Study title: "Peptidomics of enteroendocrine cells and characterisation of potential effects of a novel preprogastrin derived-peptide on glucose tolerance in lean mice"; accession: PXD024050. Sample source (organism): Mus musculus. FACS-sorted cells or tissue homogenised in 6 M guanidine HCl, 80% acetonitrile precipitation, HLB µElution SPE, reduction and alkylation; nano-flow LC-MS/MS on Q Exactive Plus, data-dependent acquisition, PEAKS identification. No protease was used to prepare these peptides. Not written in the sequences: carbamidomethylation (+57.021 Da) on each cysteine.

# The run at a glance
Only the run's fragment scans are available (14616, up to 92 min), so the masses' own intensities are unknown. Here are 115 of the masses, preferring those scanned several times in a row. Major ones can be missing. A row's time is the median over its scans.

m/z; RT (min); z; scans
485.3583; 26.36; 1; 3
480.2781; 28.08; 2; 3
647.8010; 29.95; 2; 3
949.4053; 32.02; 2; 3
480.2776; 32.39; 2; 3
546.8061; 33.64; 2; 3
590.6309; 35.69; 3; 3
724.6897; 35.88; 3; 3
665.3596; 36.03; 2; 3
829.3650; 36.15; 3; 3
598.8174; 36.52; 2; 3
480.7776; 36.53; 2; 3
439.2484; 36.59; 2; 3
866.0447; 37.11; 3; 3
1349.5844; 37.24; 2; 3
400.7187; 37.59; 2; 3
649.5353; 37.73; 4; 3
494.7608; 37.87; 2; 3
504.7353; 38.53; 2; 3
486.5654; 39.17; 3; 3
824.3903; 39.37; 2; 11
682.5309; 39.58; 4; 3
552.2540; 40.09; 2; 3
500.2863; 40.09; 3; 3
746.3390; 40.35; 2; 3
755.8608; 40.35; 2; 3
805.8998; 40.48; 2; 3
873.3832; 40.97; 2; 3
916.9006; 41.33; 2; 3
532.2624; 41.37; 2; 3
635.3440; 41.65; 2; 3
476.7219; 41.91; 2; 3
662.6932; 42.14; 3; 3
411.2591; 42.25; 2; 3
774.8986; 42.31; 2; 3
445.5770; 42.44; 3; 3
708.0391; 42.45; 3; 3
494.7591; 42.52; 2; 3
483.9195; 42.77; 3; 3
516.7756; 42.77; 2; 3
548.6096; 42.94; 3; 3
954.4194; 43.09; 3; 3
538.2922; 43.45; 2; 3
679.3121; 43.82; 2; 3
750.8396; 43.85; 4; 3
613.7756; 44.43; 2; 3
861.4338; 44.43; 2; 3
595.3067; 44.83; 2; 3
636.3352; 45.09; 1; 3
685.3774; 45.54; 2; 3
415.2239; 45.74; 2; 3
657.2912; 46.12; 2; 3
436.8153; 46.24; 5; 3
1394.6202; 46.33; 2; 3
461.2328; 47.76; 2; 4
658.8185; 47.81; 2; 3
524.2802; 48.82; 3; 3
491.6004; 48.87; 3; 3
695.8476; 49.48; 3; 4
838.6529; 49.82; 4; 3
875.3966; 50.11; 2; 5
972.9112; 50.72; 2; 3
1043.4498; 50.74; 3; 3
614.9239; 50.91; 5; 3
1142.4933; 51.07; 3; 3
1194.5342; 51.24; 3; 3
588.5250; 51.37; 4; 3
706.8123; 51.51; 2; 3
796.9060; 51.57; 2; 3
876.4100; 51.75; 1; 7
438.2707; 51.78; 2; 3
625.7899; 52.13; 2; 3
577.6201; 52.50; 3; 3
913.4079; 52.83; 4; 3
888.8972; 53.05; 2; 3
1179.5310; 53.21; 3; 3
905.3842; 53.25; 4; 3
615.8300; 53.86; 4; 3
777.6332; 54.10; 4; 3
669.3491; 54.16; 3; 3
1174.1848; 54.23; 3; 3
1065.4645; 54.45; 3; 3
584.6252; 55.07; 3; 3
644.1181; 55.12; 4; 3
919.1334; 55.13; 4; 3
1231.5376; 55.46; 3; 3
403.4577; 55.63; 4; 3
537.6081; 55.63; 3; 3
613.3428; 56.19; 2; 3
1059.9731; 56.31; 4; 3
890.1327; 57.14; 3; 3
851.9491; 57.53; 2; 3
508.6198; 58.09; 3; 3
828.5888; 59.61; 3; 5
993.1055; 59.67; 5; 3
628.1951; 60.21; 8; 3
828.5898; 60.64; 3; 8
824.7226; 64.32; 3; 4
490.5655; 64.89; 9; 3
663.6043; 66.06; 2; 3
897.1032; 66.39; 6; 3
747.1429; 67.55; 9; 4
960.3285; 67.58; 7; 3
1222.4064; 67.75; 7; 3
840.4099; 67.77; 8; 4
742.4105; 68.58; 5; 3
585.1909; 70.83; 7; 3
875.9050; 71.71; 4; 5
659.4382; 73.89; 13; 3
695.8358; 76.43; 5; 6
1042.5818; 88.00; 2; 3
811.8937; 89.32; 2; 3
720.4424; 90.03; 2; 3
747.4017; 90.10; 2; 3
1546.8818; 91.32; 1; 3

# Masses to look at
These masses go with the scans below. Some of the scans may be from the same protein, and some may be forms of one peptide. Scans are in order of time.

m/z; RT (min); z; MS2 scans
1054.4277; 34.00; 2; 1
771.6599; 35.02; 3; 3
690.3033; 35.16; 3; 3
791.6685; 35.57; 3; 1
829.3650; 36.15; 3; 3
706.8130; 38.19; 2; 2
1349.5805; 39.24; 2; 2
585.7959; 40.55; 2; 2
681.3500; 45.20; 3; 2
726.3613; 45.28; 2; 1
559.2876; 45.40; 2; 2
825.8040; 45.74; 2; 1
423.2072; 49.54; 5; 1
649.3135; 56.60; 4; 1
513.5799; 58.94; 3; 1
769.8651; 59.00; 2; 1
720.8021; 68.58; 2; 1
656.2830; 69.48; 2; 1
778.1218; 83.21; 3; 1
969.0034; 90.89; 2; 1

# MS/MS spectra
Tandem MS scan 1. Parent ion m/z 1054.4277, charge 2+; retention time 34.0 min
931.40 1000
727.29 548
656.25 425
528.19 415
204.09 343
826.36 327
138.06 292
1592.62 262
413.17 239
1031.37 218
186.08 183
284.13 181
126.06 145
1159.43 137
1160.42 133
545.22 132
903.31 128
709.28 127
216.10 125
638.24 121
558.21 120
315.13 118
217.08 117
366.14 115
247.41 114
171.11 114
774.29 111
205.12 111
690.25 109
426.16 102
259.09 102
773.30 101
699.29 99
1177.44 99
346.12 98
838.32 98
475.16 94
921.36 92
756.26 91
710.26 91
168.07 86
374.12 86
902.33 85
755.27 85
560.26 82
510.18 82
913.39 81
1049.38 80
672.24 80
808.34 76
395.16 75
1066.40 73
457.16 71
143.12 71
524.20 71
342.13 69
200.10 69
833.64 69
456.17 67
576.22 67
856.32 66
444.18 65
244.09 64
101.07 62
Candidate sequences:
#1 TDEETNTEEQPGEEDQAVS (prob. 0.90)
Protein: Alpha-defensin 5 (Defa5, P28312) (or a close relative)
Peaks accounted for: 205.12 is y2; 931.40 is y9; 217.08 is b2; 346.12 is b3; 475.16 is b4; 576.22 is b5; 690.25 is b6; 1049.38 is b9; 1177.44 is b10; 913.39 is y9-H2O; 457.16 is b4-H2O; 558.21 is b5-H2O; 672.24 is b6-H2O; 773.30 is b7-H2O; 774.29 is b7-NH3; 902.33 is b8-H2O; 903.31 is b8-NH3; 1031.37 is b9-H2O; 1159.43 is b10-H2O; 1160.42 is b10-NH3; 284.13 is internal PGE; 315.13 is internal DQA; 374.12 is internal DEE; 413.17 is internal PGEE; 528.19 is internal PGEED; 656.25 is internal PGEEDQ; 101.07 is immonium Q

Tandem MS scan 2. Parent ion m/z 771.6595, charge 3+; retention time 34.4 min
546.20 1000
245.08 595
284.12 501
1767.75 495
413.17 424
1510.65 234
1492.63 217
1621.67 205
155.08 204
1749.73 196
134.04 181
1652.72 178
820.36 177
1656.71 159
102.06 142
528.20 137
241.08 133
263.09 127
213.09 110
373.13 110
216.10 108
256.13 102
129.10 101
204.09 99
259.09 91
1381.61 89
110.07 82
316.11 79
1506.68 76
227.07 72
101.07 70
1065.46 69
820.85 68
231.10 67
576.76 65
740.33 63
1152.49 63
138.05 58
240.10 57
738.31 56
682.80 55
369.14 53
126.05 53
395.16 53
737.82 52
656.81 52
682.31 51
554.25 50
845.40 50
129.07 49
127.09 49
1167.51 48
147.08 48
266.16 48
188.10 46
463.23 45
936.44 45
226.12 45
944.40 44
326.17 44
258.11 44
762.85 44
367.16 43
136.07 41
Candidate sequences:
#1 DPIHKTDEETNTEEQPGEED (prob. 0.99)
Protein: Alpha-defensin 5 (Defa5, P28312)
Peaks accounted for: 134.04 is y1; 263.09 is y2; 546.20 is y5; 213.09 is b2; 326.17 is b3; 463.23 is b4; 936.44 is b8; 1381.61 is b12; 1510.65 is b13; 820.36 is b14++; 1767.75 is b15; 245.08 is y2-H2O; 528.20 is y5-H2O; 682.31 is b12-H2O++; 682.80 is b12-NH3++; 1492.63 is b13-H2O; 1621.67 is b14-H2O; 1749.73 is b15-H2O; 127.09 is internal PG-CO; 155.08 is internal PG; 188.10 is internal TN-CO; 216.10 is internal TN; 226.12 is internal QP; 231.10 is internal ET; 240.10 is internal EQ-H2O; 241.08 is internal EE-H2O; 258.11 is internal EQ; 259.09 is internal EE; 266.16 is internal HK; 284.12 is internal PGE; 316.11 is internal GEE; 413.17 is internal PGEE; 101.07 is immonium Q; 102.06 is immonium E; 110.07 is immonium H

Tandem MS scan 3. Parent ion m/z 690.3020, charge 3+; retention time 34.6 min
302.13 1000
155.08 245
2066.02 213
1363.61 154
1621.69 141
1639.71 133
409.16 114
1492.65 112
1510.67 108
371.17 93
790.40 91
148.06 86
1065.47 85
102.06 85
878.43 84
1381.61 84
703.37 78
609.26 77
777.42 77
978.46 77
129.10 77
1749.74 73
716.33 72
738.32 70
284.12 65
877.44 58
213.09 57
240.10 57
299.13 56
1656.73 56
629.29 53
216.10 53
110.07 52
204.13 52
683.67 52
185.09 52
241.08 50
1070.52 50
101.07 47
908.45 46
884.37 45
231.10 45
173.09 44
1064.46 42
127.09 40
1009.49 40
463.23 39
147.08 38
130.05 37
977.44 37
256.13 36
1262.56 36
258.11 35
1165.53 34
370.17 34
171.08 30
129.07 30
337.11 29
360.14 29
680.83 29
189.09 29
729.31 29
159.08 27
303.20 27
Relative to scan 2, this peptide measures about 244.07 Da lighter. The peaks in common include scan 2's b2, b4, b12 and b13. Shifted by that mass: scan 2's y5 to 302.13 (y3 here).
Candidate sequences:
#1 DPIHKTDEETNTEEQPGE (prob. 0.99)
Protein: Alpha-defensin 5 (Defa5, P28312)
Peaks accounted for: 148.06 is y1; 302.13 is y3; 977.44 is y17++; 213.09 is b2; 463.23 is b4; 1065.47 is b9; 1381.61 is b12; 1510.67 is b13; 1639.71 is b14; 130.05 is y1-H2O; 284.12 is y3-H2O; 1262.56 is b11-H2O; 1363.61 is b12-H2O; 1492.65 is b13-H2O; 1621.69 is b14-H2O; 1749.74 is b15-H2O; 185.09 is a2; 127.09 is internal PG-CO; 155.08 is internal PG; 216.10 is internal TN; 231.10 is internal ET; 240.10 is internal EQ-H2O; 258.11 is internal EQ; 360.14 is internal EET; 101.07 is immonium Q; 102.06 is immonium E; 110.07 is immonium H

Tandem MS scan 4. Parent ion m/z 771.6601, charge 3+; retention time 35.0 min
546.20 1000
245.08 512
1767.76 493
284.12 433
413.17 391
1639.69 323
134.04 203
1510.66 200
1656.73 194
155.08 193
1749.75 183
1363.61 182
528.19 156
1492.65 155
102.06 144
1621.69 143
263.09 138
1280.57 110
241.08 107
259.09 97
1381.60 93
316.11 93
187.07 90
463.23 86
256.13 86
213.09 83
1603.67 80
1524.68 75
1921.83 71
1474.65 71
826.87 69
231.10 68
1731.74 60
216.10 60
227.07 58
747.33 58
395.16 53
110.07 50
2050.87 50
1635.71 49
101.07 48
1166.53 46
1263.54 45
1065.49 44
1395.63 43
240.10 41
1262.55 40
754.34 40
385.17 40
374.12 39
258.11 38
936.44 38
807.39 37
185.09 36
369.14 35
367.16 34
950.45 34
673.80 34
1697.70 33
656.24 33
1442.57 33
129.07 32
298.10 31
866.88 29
Same precursor as scan 2. Recurring here: that scan's b4, b8, b12, b13, b15, y1, y2 and y5.
Candidate sequences:
#1 DPIHKTDEETNTEEQPGEED (prob. 0.99)
Protein: Alpha-defensin 5 (Defa5, P28312)
Peaks accounted for: 134.04 is y1; 263.09 is y2; 546.20 is y5; 213.09 is b2; 463.23 is b4; 807.39 is b7; 936.44 is b8; 1065.49 is b9; 1166.53 is b10; 1280.57 is b11; 1381.60 is b12; 1510.66 is b13; 1639.69 is b14; 1767.76 is b15; 1921.83 is b17; 2050.87 is b18; 245.08 is y2-H2O; 374.12 is y3-H2O; 528.19 is y5-H2O; 1262.55 is b11-H2O; 1263.54 is b11-NH3; 1363.61 is b12-H2O; 1492.65 is b13-H2O; 747.33 is b13-NH3++; 1621.69 is b14-H2O; 1749.75 is b15-H2O; 185.09 is a2; 155.08 is internal PG; 187.07 is internal GE; 216.10 is internal TN; 231.10 is internal ET; 240.10 is internal EQ-H2O; 241.08 is internal EE-H2O; 258.11 is internal EQ; 259.09 is internal EE; 284.12 is internal PGE; 298.10 is internal GEE-H2O; 316.11 is internal GEE; 413.17 is internal PGEE; 101.07 is immonium Q; 102.06 is immonium E; 110.07 is immonium H

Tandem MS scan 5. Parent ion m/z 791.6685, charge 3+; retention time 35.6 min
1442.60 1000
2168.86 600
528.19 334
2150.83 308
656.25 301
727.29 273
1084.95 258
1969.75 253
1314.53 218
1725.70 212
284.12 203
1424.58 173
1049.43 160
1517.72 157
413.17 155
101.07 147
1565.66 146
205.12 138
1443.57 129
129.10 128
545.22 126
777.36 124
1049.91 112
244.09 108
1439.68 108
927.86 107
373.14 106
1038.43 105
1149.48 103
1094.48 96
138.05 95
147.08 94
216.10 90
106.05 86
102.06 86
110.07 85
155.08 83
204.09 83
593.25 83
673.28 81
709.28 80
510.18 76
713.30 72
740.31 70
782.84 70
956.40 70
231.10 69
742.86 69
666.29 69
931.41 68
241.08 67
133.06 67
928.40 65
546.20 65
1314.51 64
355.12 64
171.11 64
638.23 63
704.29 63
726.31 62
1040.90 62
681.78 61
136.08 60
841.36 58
Compared with scan 1, the neutral mass is about 265.14 Da heavier. Recurring here: scan 1's y2 and y9. Shifted by that mass: scan 1's b4 to 740.31 (b6 here), b5 to 841.36 (b7 here), b9 to 1314.53 (b11 here), b10 to 1442.60 (b12 here).
Candidate sequences:
#1 HKTDEETNTEEQPGEEDQAVS (prob. 0.99)
Protein: Alpha-defensin 5 (Defa5, P28312)
Peaks accounted for: 106.05 is y1; 205.12 is y2; 931.41 is y9; 740.31 is b6; 841.36 is b7; 593.25 is b10++; 1314.53 is b11; 1442.60 is b12; 1725.70 is b15; 927.86 is b16++; 1969.75 is b17; 1049.43 is b18++; 2168.86 is b19; 1084.95 is b19++; 1038.43 is b9-H2O; 1424.58 is b12-H2O; 713.30 is b12-NH3++; 1040.90 is b18-NH3++; 2150.83 is b19-H2O; 155.08 is internal PG; 171.11 is internal AV; 216.10 is internal TN; 231.10 is internal ET; 244.09 is internal DQ; 284.12 is internal PGE; 413.17 is internal PGEE; 656.25 is internal PGEEDQ; 101.07 is immonium Q; 102.06 is immonium E; 110.07 is immonium H

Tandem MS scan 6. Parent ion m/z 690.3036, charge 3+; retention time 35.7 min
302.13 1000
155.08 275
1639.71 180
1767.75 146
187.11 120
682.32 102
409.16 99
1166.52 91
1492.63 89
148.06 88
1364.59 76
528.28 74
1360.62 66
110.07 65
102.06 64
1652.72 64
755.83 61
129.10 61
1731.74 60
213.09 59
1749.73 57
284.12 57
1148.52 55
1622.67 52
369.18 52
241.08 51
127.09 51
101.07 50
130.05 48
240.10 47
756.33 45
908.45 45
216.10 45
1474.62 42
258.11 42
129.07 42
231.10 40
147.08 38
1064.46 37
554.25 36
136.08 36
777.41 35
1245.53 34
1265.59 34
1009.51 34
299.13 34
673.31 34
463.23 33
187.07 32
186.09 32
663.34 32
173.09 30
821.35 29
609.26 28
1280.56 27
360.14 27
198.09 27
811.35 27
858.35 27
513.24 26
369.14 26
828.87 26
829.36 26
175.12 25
The same precursor as scan 3. The peaks in common include that scan's b2, b4, b14, y1 and y3.
Candidate sequences:
#1 DPIHKTDEETNTEEQPGE (prob. 0.90)
Protein: Alpha-defensin 5 (Defa5, P28312)
Peaks accounted for: 148.06 is y1; 302.13 is y3; 213.09 is b2; 463.23 is b4; 1166.52 is b10; 1280.56 is b11; 755.83 is b13++; 1639.71 is b14; 1767.75 is b15; 130.05 is y1-H2O; 187.07 is y2-H2O; 284.12 is y3-H2O; 1148.52 is b10-H2O; 1364.59 is b12-NH3; 682.32 is b12-H2O++; 1492.63 is b13-H2O; 1622.67 is b14-NH3; 811.35 is b14-H2O++; 1749.73 is b15-H2O; 127.09 is internal PG-CO; 155.08 is internal PG; 198.09 is internal TN-H2O; 216.10 is internal TN; 231.10 is internal ET; 240.10 is internal EQ-H2O; 258.11 is internal EQ; 360.14 is internal EET; 101.07 is immonium Q; 102.06 is immonium E; 110.07 is immonium H

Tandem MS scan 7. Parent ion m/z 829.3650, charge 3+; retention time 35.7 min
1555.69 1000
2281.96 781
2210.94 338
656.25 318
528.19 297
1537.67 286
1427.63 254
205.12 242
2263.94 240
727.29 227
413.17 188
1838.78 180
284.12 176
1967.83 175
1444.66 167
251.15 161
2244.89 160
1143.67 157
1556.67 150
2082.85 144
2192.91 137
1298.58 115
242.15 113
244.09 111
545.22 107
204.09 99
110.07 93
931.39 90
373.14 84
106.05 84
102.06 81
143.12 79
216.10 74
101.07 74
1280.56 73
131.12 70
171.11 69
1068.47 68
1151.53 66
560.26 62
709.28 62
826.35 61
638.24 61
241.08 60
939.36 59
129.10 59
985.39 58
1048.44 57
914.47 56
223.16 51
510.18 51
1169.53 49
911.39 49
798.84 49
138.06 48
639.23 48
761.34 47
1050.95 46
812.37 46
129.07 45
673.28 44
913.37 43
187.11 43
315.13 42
Against scan 5, this peptide measures about 113.09 Da heavier. Recurring here: scan 5's y1, y2 and y9. Shifted by that mass: scan 5's b11 to 1427.63 (b12 here), b12 to 1555.69 (b13 here), b15 to 1838.78 (b16 here), b17 to 2082.85 (b18 here), b19 to 2281.96 (b20 here).
Candidate sequences:
#1 IHKTDEETNTEEQPGEEDQAVS (prob. 0.99)
Protein: Alpha-defensin 5 (Defa5, P28312)
Peaks accounted for: 106.05 is y1; 205.12 is y2; 931.39 is y9; 251.15 is b2; 1169.53 is b10; 1298.58 is b11; 1427.63 is b12; 1555.69 is b13; 1838.78 is b16; 1967.83 is b17; 2082.85 is b18; 2210.94 is b19; 2281.96 is b20; 187.11 is y2-H2O; 913.37 is y9-H2O; 1151.53 is b10-H2O; 1280.56 is b11-H2O; 1537.67 is b13-H2O; 911.39 is b16-NH3++; 2192.91 is b19-H2O; 2263.94 is b20-H2O; 223.16 is a2; 143.12 is internal AV-CO; 171.11 is internal AV; 216.10 is internal TN; 244.09 is internal DQ; 284.12 is internal PGE; 315.13 is internal DQA; 373.14 is internal EDQ; 413.17 is internal PGEE; 528.19 is internal PGEED; 656.25 is internal PGEEDQ; 101.07 is immonium Q; 102.06 is immonium E; 110.07 is immonium H

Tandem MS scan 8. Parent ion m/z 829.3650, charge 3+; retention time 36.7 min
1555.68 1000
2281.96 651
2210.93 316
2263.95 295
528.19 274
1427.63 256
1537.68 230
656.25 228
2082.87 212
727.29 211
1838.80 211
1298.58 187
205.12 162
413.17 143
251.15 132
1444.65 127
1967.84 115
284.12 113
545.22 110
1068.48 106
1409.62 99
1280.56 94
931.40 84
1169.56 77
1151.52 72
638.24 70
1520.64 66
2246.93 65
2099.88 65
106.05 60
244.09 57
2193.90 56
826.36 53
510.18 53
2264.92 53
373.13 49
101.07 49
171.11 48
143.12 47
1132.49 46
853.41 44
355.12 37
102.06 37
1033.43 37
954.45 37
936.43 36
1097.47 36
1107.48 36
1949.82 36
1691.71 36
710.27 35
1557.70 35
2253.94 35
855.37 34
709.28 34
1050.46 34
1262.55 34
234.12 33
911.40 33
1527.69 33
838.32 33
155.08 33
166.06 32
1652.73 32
The same precursor as scan 7. The peaks in common include that scan's b16, b17, b18, b19, b20, y1, y2 and y9.
Candidate sequences:
#1 IHKTDEETNTEEQPGEEDQAVS (prob. 0.99)
Protein: Alpha-defensin 5 (Defa5, P28312)
Peaks accounted for: 106.05 is y1; 205.12 is y2; 931.40 is y9; 251.15 is b2; 853.41 is b7; 954.45 is b8; 1068.48 is b9; 1169.56 is b10; 1298.58 is b11; 1427.63 is b12; 1555.68 is b13; 1652.73 is b14; 855.37 is b15++; 1838.80 is b16; 1967.84 is b17; 2082.87 is b18; 2210.93 is b19; 2281.96 is b20; 936.43 is b8-H2O; 1151.52 is b10-H2O; 1280.56 is b11-H2O; 1409.62 is b12-H2O; 1537.68 is b13-H2O; 911.40 is b16-NH3++; 1949.82 is b17-H2O; 1033.43 is b18-NH3++; 2193.90 is b19-NH3; 1097.47 is b19-NH3++; 2263.95 is b20-H2O; 2264.92 is b20-NH3; 1132.49 is b20-H2O++; 1527.69 is a13; 143.12 is internal AV-CO; 155.08 is internal PG; 171.11 is internal AV; 244.09 is internal DQ; 284.12 is internal PGE; 355.12 is internal EDQ-H2O; 373.13 is internal EDQ; 413.17 is internal PGEE; 528.19 is internal PGEED; 656.25 is internal PGEEDQ; 101.07 is immonium Q; 102.06 is immonium E

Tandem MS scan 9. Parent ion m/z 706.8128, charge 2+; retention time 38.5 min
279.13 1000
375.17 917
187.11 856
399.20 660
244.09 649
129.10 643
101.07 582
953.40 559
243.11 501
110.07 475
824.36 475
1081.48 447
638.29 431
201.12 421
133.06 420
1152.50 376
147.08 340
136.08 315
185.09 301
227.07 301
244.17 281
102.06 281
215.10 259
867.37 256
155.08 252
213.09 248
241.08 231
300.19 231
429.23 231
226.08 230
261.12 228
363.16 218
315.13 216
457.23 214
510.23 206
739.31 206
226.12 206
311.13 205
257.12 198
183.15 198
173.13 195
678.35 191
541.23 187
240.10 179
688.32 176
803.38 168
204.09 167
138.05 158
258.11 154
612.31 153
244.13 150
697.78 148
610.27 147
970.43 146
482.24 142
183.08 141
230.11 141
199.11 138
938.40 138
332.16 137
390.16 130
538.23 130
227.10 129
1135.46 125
Candidate sequences:
#1 DVSAHQWEQAQN (prob. 0.99)
Protein: Matrilysin (Mmp7, Q10738)
Peaks accounted for: 133.06 is y1; 261.12 is y2; 332.16 is y3; 215.10 is b2; 510.23 is b5; 638.29 is b6; 824.36 is b7; 953.40 is b8; 1081.48 is b9; 541.23 is b9++; 1152.50 is b10; 243.11 is y2-H2O; 244.09 is y2-NH3; 315.13 is y3-NH3; 311.13 is b6-NH3++; 1135.46 is b10-NH3; 187.11 is a2; 482.24 is a5; 101.07 is immonium Q; 102.06 is immonium E; 110.07 is immonium H

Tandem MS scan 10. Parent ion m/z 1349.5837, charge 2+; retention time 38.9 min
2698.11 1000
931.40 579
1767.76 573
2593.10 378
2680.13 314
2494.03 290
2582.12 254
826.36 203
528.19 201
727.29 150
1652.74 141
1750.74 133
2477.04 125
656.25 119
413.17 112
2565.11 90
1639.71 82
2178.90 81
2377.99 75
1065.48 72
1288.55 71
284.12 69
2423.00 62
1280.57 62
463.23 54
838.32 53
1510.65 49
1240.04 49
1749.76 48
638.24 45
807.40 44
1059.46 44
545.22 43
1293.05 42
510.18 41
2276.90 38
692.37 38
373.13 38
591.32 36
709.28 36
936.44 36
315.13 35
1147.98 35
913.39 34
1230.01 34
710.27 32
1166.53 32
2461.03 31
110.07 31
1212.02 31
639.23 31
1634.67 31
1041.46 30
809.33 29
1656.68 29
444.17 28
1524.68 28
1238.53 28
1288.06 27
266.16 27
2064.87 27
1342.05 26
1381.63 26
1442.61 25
Against scan 7, this peptide measures about 212.08 Da heavier. The peaks in common include scan 7's y9. Moved by the same mass: that scan's b2 to 463.23 (b4 here), b10 to 1381.63 (b12 here), b11 to 1510.65 (b13 here), b12 to 1639.71 (b14 here), b13 to 1767.76 (b15 here).
Candidate sequences:
#1 DPIHKTDEETNTEEQPGEEDQAVS (prob. 0.99)
Protein: Alpha-defensin 5 (Defa5, P28312)
Peaks accounted for: 931.40 is y9; 1059.46 is y10; 463.23 is b4; 591.32 is b5; 692.37 is b6; 807.40 is b7; 936.44 is b8; 1065.48 is b9; 1166.53 is b10; 1280.57 is b11; 1381.63 is b12; 1510.65 is b13; 1639.71 is b14; 1767.76 is b15; 1147.98 is b20++; 2423.00 is b21; 1212.02 is b21++; 2494.03 is b22; 2593.10 is b23; 913.39 is y9-H2O; 1041.46 is y10-H2O; 2565.11 is y23-H2O; 1749.76 is b15-H2O; 1750.74 is b15-NH3; 2276.90 is b20-H2O; 2477.04 is b22-NH3; 1238.53 is b22-H2O++; 1288.06 is b23-H2O++; 1288.55 is b23-NH3++; 266.16 is internal HK; 284.12 is internal PGE; 315.13 is internal DQA; 373.13 is internal EDQ; 413.17 is internal PGEE; 444.17 is internal EDQA; 528.19 is internal PGEED; 656.25 is internal PGEEDQ; 110.07 is immonium H

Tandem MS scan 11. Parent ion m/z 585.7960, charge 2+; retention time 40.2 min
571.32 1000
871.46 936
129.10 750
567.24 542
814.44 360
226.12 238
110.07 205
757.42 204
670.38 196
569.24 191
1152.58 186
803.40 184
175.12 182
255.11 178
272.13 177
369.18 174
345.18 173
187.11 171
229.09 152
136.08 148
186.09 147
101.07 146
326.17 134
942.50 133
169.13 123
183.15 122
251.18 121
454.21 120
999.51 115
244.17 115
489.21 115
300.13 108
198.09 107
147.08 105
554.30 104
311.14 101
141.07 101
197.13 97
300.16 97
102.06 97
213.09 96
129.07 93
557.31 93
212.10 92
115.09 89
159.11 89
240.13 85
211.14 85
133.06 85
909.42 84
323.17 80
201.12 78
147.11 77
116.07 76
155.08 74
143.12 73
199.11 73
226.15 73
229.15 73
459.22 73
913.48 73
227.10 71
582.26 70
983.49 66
Candidate sequences:
#1 GGGGAGGSVPGIER (prob. 0.99)
Protein: Heterogeneous nuclear ribonucleoprotein M (Hnrnpm, Q9D0E1)
Peaks accounted for: 175.12 is y1; 571.32 is y5; 670.38 is y6; 757.42 is y7; 814.44 is y8; 871.46 is y9; 942.50 is y10; 999.51 is y11; 229.09 is b4; 300.13 is b5; 554.30 is y5-NH3; 582.26 is b9-H2O; 272.13 is a5; 186.09 is internal GGA; 102.06 is immonium E

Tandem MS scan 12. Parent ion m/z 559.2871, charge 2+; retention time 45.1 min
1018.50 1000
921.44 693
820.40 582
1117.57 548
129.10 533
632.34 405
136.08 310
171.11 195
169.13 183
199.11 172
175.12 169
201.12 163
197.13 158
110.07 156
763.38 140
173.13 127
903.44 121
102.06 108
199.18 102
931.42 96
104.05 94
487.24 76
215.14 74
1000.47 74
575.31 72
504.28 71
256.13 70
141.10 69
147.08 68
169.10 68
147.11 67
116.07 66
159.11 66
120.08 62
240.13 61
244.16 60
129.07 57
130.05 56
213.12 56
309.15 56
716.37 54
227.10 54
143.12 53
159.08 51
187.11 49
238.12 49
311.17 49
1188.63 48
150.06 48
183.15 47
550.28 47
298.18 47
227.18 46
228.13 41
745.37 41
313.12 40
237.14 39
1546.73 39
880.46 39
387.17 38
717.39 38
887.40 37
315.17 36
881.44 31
Candidate sequences:
#1 VPTGMGASLER (prob. 0.99)
Protein: Heterogeneous nuclear ribonucleoprotein M (Hnrnpm, Q9D0E1)
Peaks accounted for: 175.12 is y1; 504.28 is y4; 575.31 is y5; 632.34 is y6; 763.38 is y7; 820.40 is y8; 921.44 is y9; 1018.50 is y10; 197.13 is b2; 298.18 is b3; 745.37 is y7-H2O; 903.44 is y9-H2O; 169.13 is a2; 550.28 is prec-H2O++; 129.07 is internal GA; 159.08 is internal TG; 171.11 is internal PT-CO; 173.13 is internal SL-CO; 199.11 is internal PT; 201.12 is internal SL; 238.12 is internal PTG-H2O; 256.13 is internal PTG; 387.17 is internal PTGM; 102.06 is immonium E; 104.05 is immonium M

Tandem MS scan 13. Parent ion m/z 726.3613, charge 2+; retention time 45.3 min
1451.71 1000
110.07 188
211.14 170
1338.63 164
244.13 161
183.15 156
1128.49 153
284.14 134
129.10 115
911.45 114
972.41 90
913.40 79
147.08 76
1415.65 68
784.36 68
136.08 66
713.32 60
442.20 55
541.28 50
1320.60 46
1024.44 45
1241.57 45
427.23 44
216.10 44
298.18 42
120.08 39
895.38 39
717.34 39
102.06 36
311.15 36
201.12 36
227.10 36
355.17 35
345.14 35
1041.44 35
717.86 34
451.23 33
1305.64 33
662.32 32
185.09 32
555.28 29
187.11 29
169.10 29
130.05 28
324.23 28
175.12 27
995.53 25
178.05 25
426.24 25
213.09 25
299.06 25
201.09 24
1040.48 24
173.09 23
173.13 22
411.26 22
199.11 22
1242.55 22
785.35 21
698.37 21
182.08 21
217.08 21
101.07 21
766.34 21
Candidate sequences:
#1 LPLSQEAGDVSAHQ (prob. 0.99)
Protein: Matrilysin (Mmp7, Q10738)
Peaks accounted for: 147.08 is y1; 284.14 is y2; 355.17 is y3; 442.20 is y4; 541.28 is y5; 713.32 is y7; 784.36 is y8; 913.40 is y9; 1041.44 is y10; 1128.49 is y11; 1241.57 is y12; 1338.63 is y13; 211.14 is b2; 324.23 is b3; 411.26 is b4; 911.45 is b9; 1305.64 is b13; 130.05 is y1-NH3; 766.34 is y8-H2O; 895.38 is y9-H2O; 1024.44 is y10-NH3; 1320.60 is y13-H2O; 183.15 is a2; 1451.71 is prec; 169.10 is internal VS-H2O; 173.09 is internal EA-CO; 173.13 is internal LS-CO; 187.11 is internal VS; 201.09 is internal EA; 201.12 is internal LS; 216.10 is internal SQ; 298.18 is internal PLS; 345.14 is internal SQE; 555.28 is internal PLSQE; 102.06 is immonium E; 110.07 is immonium H

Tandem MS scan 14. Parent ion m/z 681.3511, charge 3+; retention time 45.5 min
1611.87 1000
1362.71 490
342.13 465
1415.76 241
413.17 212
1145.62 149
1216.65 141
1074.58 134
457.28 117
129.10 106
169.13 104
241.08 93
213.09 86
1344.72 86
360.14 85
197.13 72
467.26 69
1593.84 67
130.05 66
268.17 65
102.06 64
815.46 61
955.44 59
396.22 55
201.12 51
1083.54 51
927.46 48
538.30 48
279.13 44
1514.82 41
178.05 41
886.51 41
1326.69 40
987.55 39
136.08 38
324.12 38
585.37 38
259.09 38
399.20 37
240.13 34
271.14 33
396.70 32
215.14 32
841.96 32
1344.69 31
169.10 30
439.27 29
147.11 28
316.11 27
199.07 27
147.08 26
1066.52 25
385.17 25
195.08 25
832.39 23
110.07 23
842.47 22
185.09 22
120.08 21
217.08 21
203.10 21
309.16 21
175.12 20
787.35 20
Candidate sequences:
#1 [Acetyl]-SETAPVAQAASTATEKPAAAK (prob. 0.99)
Protein: Histone H1.1 (H1-1, P43275)
Peaks accounted for: 147.11 is y1; 457.28 is y5; 585.37 is y6; 815.46 is y8; 886.51 is y9; 987.55 is y10; 1074.58 is y11; 1145.62 is y12; 1216.65 is y13; 1344.72 is y14; 1415.76 is y15; 1514.82 is y16; 1611.87 is y17; 841.96 is y18++; 130.05 is b1; 259.09 is b2; 360.14 is b3; 129.10 is y1-H2O; 201.12 is y2-NH3; 1326.69 is y14-H2O; 1593.84 is y17-H2O; 241.08 is b2-H2O; 342.13 is b3-H2O; 413.17 is b4-H2O; 102.06 is a1; 169.10 is internal AP; 169.13 is internal PV-CO; 197.13 is internal PV; 240.13 is internal PAA; 268.17 is internal APV; 271.14 is internal AQA; 396.22 is internal PVAQ; 467.26 is internal PVAQA; 538.30 is internal PVAQAA

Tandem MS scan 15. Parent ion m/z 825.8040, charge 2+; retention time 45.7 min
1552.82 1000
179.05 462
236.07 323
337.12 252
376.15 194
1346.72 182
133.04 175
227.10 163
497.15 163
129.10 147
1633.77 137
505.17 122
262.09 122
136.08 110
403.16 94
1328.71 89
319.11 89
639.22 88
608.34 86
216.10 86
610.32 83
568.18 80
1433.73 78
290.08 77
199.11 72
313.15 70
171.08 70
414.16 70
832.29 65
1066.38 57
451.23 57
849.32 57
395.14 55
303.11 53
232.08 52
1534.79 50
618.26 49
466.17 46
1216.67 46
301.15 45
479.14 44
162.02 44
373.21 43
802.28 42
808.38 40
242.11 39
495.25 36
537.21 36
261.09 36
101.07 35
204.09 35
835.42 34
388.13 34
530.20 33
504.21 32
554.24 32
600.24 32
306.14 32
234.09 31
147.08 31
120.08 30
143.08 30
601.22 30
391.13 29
Candidate sequences:
#1 NTCEICAYAACTGC (prob. 0.99)
Protein: Guanylin (Guca2a, P33680)
Peaks accounted for: 179.05 is y1; 236.07 is y2; 337.12 is y3; 497.15 is y4; 568.18 is y5; 639.22 is y6; 802.28 is y7; 216.10 is b2; 505.17 is b4; 618.26 is b5; 849.32 is b7; 319.11 is y3-H2O; 479.14 is y4-H2O; 600.24 is b5-H2O; 601.22 is b5-NH3; 303.11 is internal AAC; 306.14 is internal AYA; 391.13 is internal TCE; 395.14 is internal CAY; 403.16 is internal CEI; 466.17 is internal CAYA; 504.21 is internal TCEI; 133.04 is immonium C(cam); 136.08 is immonium Y

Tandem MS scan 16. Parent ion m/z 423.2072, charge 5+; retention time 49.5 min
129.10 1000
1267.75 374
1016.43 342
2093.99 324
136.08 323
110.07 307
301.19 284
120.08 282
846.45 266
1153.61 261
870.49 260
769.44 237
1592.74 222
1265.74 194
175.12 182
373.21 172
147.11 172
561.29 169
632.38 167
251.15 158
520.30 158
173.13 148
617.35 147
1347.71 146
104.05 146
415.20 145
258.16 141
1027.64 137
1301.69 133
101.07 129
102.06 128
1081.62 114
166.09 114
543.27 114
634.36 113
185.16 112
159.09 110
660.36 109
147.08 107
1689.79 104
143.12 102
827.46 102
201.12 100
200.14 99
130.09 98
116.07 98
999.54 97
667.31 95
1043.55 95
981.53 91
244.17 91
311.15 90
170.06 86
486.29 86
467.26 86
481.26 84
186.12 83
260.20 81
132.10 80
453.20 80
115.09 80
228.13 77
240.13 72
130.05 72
Candidate sequences:
#1 VCRHNYEGPETHTSLRR (prob. 0.99)
Protein: H-2 class II histocompatibility antigen, A beta chain (H2-Ab1, P14483)
Peaks accounted for: 175.12 is y1; 632.38 is y5; 769.44 is y6; 870.49 is y7; 999.54 is y8; 1153.61 is y10; 667.31 is b5; 1016.43 is b8; 981.53 is y8-H2O; 102.06 is immonium E; 110.07 is immonium H; 136.08 is immonium Y

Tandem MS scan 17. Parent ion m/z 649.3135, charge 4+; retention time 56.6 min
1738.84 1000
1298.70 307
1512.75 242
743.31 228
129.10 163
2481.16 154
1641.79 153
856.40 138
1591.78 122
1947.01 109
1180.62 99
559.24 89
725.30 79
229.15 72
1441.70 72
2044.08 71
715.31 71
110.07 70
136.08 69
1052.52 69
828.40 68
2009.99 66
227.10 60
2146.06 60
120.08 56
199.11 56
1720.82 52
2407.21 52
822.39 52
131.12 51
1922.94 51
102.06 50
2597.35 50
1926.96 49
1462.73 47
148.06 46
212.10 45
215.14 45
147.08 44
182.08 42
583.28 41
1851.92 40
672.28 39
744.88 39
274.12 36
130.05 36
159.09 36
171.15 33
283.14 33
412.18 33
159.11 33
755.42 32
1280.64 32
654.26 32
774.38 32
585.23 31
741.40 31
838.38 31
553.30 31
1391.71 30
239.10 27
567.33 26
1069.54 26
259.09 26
Candidate sequences:
#1 LCSSHSALPEALRPVCEKPNAEE (prob. 0.99)
Protein: Guanylin (Guca2a, P33680)
Peaks accounted for: 148.06 is y1; 559.24 is y5; 1441.70 is y12; 1512.75 is y13; 1641.79 is y14; 1738.84 is y15; 1851.92 is y16; 2009.99 is y18; 774.38 is y21+++; 2481.16 is y22; 274.12 is b2; 672.28 is b6; 743.31 is b7; 856.40 is b8; 130.05 is y1-H2O; 259.09 is y2-H2O; 1720.82 is y15-H2O; 654.26 is b6-H2O; 725.30 is b7-H2O; 838.38 is b8-H2O; 715.31 is a7; 828.40 is a8; 199.11 is internal PE-CO; 212.10 is internal PN; 227.10 is internal PE; 283.14 is internal PNA; 412.18 is internal PNAE; 567.33 is internal PEALR; 102.06 is immonium E; 110.07 is immonium H

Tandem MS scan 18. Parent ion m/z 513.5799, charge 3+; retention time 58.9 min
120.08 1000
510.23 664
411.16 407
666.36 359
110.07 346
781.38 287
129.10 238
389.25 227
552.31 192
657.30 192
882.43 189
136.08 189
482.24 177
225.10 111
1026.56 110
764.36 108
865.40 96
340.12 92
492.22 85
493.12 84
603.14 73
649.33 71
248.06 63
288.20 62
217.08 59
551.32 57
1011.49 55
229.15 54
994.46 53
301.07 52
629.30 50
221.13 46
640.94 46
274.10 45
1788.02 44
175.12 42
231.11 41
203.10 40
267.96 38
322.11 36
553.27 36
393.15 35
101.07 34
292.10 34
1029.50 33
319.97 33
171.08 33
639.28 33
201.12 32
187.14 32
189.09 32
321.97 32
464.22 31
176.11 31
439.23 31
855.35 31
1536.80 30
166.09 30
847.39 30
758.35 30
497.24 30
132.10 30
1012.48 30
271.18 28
Candidate sequences:
#1 HSDAVFTDNYTRL (prob. 0.99)
Protein: VIP peptides (Vip, P32648)
Peaks accounted for: 132.10 is y1; 288.20 is y2; 389.25 is y3; 552.31 is y4; 666.36 is y5; 781.38 is y6; 882.43 is y7; 1029.50 is y8; 225.10 is b2; 340.12 is b3; 411.16 is b4; 510.23 is b5; 657.30 is b6; 758.35 is b7; 271.18 is y2-NH3; 649.33 is y5-NH3; 764.36 is y6-NH3; 865.40 is y7-NH3; 1011.49 is y8-H2O; 1012.48 is y8-NH3; 322.11 is b3-H2O; 393.15 is b4-H2O; 492.22 is b5-H2O; 639.28 is b6-H2O; 482.24 is a5; 629.30 is a6; 189.09 is internal TD-CO; 217.08 is internal TD; 274.10 is internal SDA; 110.07 is immonium H; 120.08 is immonium F; 136.08 is immonium Y

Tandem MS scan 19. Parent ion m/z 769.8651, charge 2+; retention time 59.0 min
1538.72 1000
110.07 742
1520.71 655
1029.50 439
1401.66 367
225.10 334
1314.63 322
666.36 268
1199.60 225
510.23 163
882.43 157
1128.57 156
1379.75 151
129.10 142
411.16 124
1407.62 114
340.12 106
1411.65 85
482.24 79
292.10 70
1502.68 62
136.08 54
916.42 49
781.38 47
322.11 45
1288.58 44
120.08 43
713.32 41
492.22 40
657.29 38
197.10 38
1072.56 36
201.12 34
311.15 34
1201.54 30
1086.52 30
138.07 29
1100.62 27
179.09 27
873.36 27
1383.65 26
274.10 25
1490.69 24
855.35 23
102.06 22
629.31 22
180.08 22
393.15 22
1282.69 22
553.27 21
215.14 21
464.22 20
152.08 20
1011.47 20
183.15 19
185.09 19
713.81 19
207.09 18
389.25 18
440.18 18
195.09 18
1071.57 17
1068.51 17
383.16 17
Same neutral mass as scan 18, at another charge and at about the same time. Recurring here: that scan's b4, b5, b6, y3, y5, y6, y7 and y8.
Candidate sequences:
#1 HSDAVFTDNYTRL (prob. 0.99)
Protein: VIP peptides (Vip, P32648)
Peaks accounted for: 389.25 is y3; 666.36 is y5; 781.38 is y6; 882.43 is y7; 1029.50 is y8; 1128.57 is y9; 1199.60 is y10; 1314.63 is y11; 1401.66 is y12; 225.10 is b2; 340.12 is b3; 411.16 is b4; 510.23 is b5; 657.29 is b6; 873.36 is b8; 1407.62 is b12; 1383.65 is y12-H2O; 207.09 is b2-H2O; 322.11 is b3-H2O; 393.15 is b4-H2O; 492.22 is b5-H2O; 855.35 is b8-H2O; 197.10 is a2; 383.16 is a4; 482.24 is a5; 629.31 is a6; 1538.72 is prec; 274.10 is internal SDA; 110.07 is immonium H; 120.08 is immonium F; 136.08 is immonium Y

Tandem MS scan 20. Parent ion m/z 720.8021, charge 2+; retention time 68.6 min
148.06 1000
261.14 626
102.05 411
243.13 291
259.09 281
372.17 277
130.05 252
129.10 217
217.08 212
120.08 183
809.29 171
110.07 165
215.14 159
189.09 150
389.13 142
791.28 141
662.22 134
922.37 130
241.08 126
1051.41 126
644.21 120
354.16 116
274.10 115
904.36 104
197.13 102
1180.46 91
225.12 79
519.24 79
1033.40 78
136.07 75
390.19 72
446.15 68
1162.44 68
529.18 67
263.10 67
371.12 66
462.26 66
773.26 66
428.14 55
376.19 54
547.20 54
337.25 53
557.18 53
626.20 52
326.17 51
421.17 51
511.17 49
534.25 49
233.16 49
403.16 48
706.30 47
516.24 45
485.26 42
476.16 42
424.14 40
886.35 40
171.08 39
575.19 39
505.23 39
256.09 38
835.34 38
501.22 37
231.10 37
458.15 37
Candidate sequences:
#1 SEGDSADFLEELE (prob. 0.99)
Protein: VIP peptides (Vip, P32648)
Peaks accounted for: 148.06 is y1; 261.14 is y2; 217.08 is b2; 274.10 is b3; 389.13 is b4; 476.16 is b5; 547.20 is b6; 662.22 is b7; 809.29 is b8; 922.37 is b9; 1051.41 is b10; 1180.46 is b11; 130.05 is y1-H2O; 243.13 is y2-H2O; 372.17 is y3-H2O; 501.22 is y4-H2O; 256.09 is b3-H2O; 371.12 is b4-H2O; 458.15 is b5-H2O; 529.18 is b6-H2O; 644.21 is b7-H2O; 791.28 is b8-H2O; 904.36 is b9-H2O; 1033.40 is b10-H2O; 1162.44 is b11-H2O; 189.09 is a2; 231.10 is internal EE-CO; 241.08 is internal EE-H2O; 259.09 is internal EE; 263.10 is internal DF; 376.19 is internal DFL; 421.17 is internal SADF; 485.26 is internal LEEL; 505.23 is internal DFLE; 519.24 is internal FLEE; 102.05 is immonium E; 120.08 is immonium F

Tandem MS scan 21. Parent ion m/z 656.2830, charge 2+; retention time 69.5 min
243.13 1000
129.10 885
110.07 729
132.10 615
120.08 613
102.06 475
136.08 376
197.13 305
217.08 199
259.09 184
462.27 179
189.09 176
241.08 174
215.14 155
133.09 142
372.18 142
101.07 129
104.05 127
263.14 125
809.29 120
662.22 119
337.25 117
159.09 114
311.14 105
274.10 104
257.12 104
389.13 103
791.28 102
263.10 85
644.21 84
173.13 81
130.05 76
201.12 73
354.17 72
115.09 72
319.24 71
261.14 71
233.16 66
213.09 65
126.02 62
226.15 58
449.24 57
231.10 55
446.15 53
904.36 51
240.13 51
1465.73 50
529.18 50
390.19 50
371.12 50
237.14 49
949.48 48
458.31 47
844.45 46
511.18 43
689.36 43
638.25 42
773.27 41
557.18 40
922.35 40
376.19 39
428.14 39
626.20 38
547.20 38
Compared with scan 20, this peptide measures about 129.04 Da lighter. Shared peaks include that scan's b2, b3, b4, b6, b7 and b8. Shifted by that mass: scan 20's y2 to 132.10 (y1 here).
Candidate sequences:
#1 SEGDSADFLEEL (prob. 0.99)
Protein: VIP peptides (Vip, P32648)
Peaks accounted for: 132.10 is y1; 261.14 is y2; 390.19 is y3; 217.08 is b2; 274.10 is b3; 389.13 is b4; 547.20 is b6; 662.22 is b7; 809.29 is b8; 243.13 is y2-H2O; 372.18 is y3-H2O; 371.12 is b4-H2O; 529.18 is b6-H2O; 644.21 is b7-H2O; 791.28 is b8-H2O; 904.36 is b9-H2O; 189.09 is a2; 376.19 is internal DFL; 102.06 is immonium E; 120.08 is immonium F

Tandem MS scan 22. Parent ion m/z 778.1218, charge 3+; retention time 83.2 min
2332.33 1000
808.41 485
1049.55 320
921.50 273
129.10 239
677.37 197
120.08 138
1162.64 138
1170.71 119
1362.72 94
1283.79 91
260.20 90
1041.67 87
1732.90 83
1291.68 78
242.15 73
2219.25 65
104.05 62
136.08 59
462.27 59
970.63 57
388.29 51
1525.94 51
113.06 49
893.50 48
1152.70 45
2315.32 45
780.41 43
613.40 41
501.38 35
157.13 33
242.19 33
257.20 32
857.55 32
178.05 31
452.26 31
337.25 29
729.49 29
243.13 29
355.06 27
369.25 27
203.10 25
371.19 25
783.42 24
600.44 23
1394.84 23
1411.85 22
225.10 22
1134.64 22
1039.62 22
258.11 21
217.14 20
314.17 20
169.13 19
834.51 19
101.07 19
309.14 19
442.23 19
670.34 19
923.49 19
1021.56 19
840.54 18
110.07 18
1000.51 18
Candidate sequences:
#1 [Gln->pyro-Glu]-QLRAPGAMLQIEALQEVLKKL (prob. 0.99)
Protein: Cocaine- and amphetamine-regulated transcript protein (Cartpt, P56388)
Peaks accounted for: 260.20 is y2; 388.29 is y3; 501.38 is y4; 600.44 is y5; 729.49 is y6; 857.55 is y7; 970.63 is y8; 1041.67 is y9; 1170.71 is y10; 1283.79 is y11; 1411.85 is y12; 452.26 is b4; 677.37 is b7; 808.41 is b8; 921.50 is b9; 1049.55 is b10; 1162.64 is b11; 1291.68 is b12; 1362.72 is b13; 1732.90 is b16; 242.19 is y2-H2O; 1152.70 is y10-H2O; 780.41 is a8; 893.50 is a9; 1021.56 is a10; 1134.64 is a11; 2332.33 is prec; 242.15 is internal LQ; 243.13 is internal IE; 257.20 is internal KK; 258.11 is internal QE; 314.17 is internal IEA; 371.19 is internal QIE; 104.05 is immonium M

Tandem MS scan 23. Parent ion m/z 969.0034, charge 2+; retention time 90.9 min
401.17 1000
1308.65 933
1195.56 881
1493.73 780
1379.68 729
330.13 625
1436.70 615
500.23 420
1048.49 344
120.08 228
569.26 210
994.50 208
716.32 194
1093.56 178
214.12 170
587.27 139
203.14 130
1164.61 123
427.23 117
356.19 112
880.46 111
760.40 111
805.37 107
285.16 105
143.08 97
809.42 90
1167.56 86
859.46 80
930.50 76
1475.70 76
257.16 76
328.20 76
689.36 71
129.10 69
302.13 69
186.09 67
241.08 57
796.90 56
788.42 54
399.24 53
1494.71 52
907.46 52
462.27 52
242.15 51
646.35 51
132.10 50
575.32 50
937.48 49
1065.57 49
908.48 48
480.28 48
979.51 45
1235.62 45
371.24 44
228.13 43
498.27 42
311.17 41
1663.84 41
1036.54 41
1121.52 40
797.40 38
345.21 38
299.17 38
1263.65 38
Candidate sequences:
#1 [Acetyl]-TDAAVSFAKDFLAGGVAAAI (prob. 0.99)
Protein: ADP/ATP translocase 2 (Slc25a5, P51881)
Peaks accounted for: 132.10 is y1; 203.14 is y2; 345.21 is y4; 330.13 is b3; 401.17 is b4; 500.23 is b5; 587.27 is b6; 805.37 is b8; 1048.49 is b10; 1195.56 is b11; 1308.65 is b12; 1379.68 is b13; 1436.70 is b14; 1493.73 is b15; 796.90 is b16++; 1663.84 is b17; 241.08 is b2-H2O; 569.26 is b6-H2O; 716.32 is b7-H2O; 302.13 is a3; 1167.56 is a11; 143.08 is internal AA; 186.09 is internal AGG; 214.12 is internal GGV; 228.13 is internal GVA; 242.15 is internal AAV; 285.16 is internal AGGV; 299.17 is internal LAGG; 120.08 is immonium F

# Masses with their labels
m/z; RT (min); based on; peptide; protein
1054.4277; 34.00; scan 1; TDEETNTEEQPGEEDQAVS; Defa5 (or a close relative)
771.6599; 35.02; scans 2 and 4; DPIHKTDEETNTEEQPGEED; Defa5
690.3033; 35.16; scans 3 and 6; DPIHKTDEETNTEEQPGE; Defa5
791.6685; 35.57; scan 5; HKTDEETNTEEQPGEEDQAVS; Defa5
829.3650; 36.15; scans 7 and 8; IHKTDEETNTEEQPGEEDQAVS; Defa5
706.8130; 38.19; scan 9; DVSAHQWEQAQN; Mmp7
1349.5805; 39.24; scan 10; DPIHKTDEETNTEEQPGEEDQAVS; Defa5
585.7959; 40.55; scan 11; GGGGAGGSVPGIER; Hnrnpm
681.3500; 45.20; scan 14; [Acetyl]-SETAPVAQAASTATEKPAAAK; H1-1
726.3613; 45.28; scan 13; LPLSQEAGDVSAHQ; Mmp7
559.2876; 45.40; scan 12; VPTGMGASLER; Hnrnpm
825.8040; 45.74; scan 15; NTCEICAYAACTGC; Guca2a
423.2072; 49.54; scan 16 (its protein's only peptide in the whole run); VCRHNYEGPETHTSLRR; H2-Ab1 (rests on one peptide)
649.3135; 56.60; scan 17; LCSSHSALPEALRPVCEKPNAEE; Guca2a
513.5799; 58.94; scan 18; HSDAVFTDNYTRL; Vip
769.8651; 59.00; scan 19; HSDAVFTDNYTRL; Vip
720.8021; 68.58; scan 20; SEGDSADFLEELE; Vip
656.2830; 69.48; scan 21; SEGDSADFLEEL; Vip
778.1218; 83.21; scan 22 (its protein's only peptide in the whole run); [Gln->pyro-Glu]-QLRAPGAMLQIEALQEVLKKL; Cartpt (rests on one peptide)
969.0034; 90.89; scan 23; [Acetyl]-TDAAVSFAKDFLAGGVAAAI; Slc25a5

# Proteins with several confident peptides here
- Scans 1, 2, 3, 4, 5, 6, 7, 8 and 10: 6 peptides of Alpha-defensin 5 (Defa5, P28312). These scans cover residues 20-43 of its 93 residues. 1 of the peptides could also come from a close relative.
- Scans 9 and 13: 2 peptides of Matrilysin (Mmp7, Q10738). These scans cover residues 18-37 of its 264 residues.
- Scans 11 and 12: 2 peptides of Heterogeneous nuclear ribonucleoprotein M (Hnrnpm, Q9D0E1). These scans cover residues 389-402 and 532-542 of its 729 residues.
- Scans 15 and 17: 2 peptides of Guanylin (Guca2a, P33680). These scans cover residues 68-90 and 103-116 of its 116 residues.
- Scans 18, 19, 20 and 21: 3 peptides of VIP peptides (Vip, P32648). These scans cover residues 125-137 and 157-169 of its 170 residues.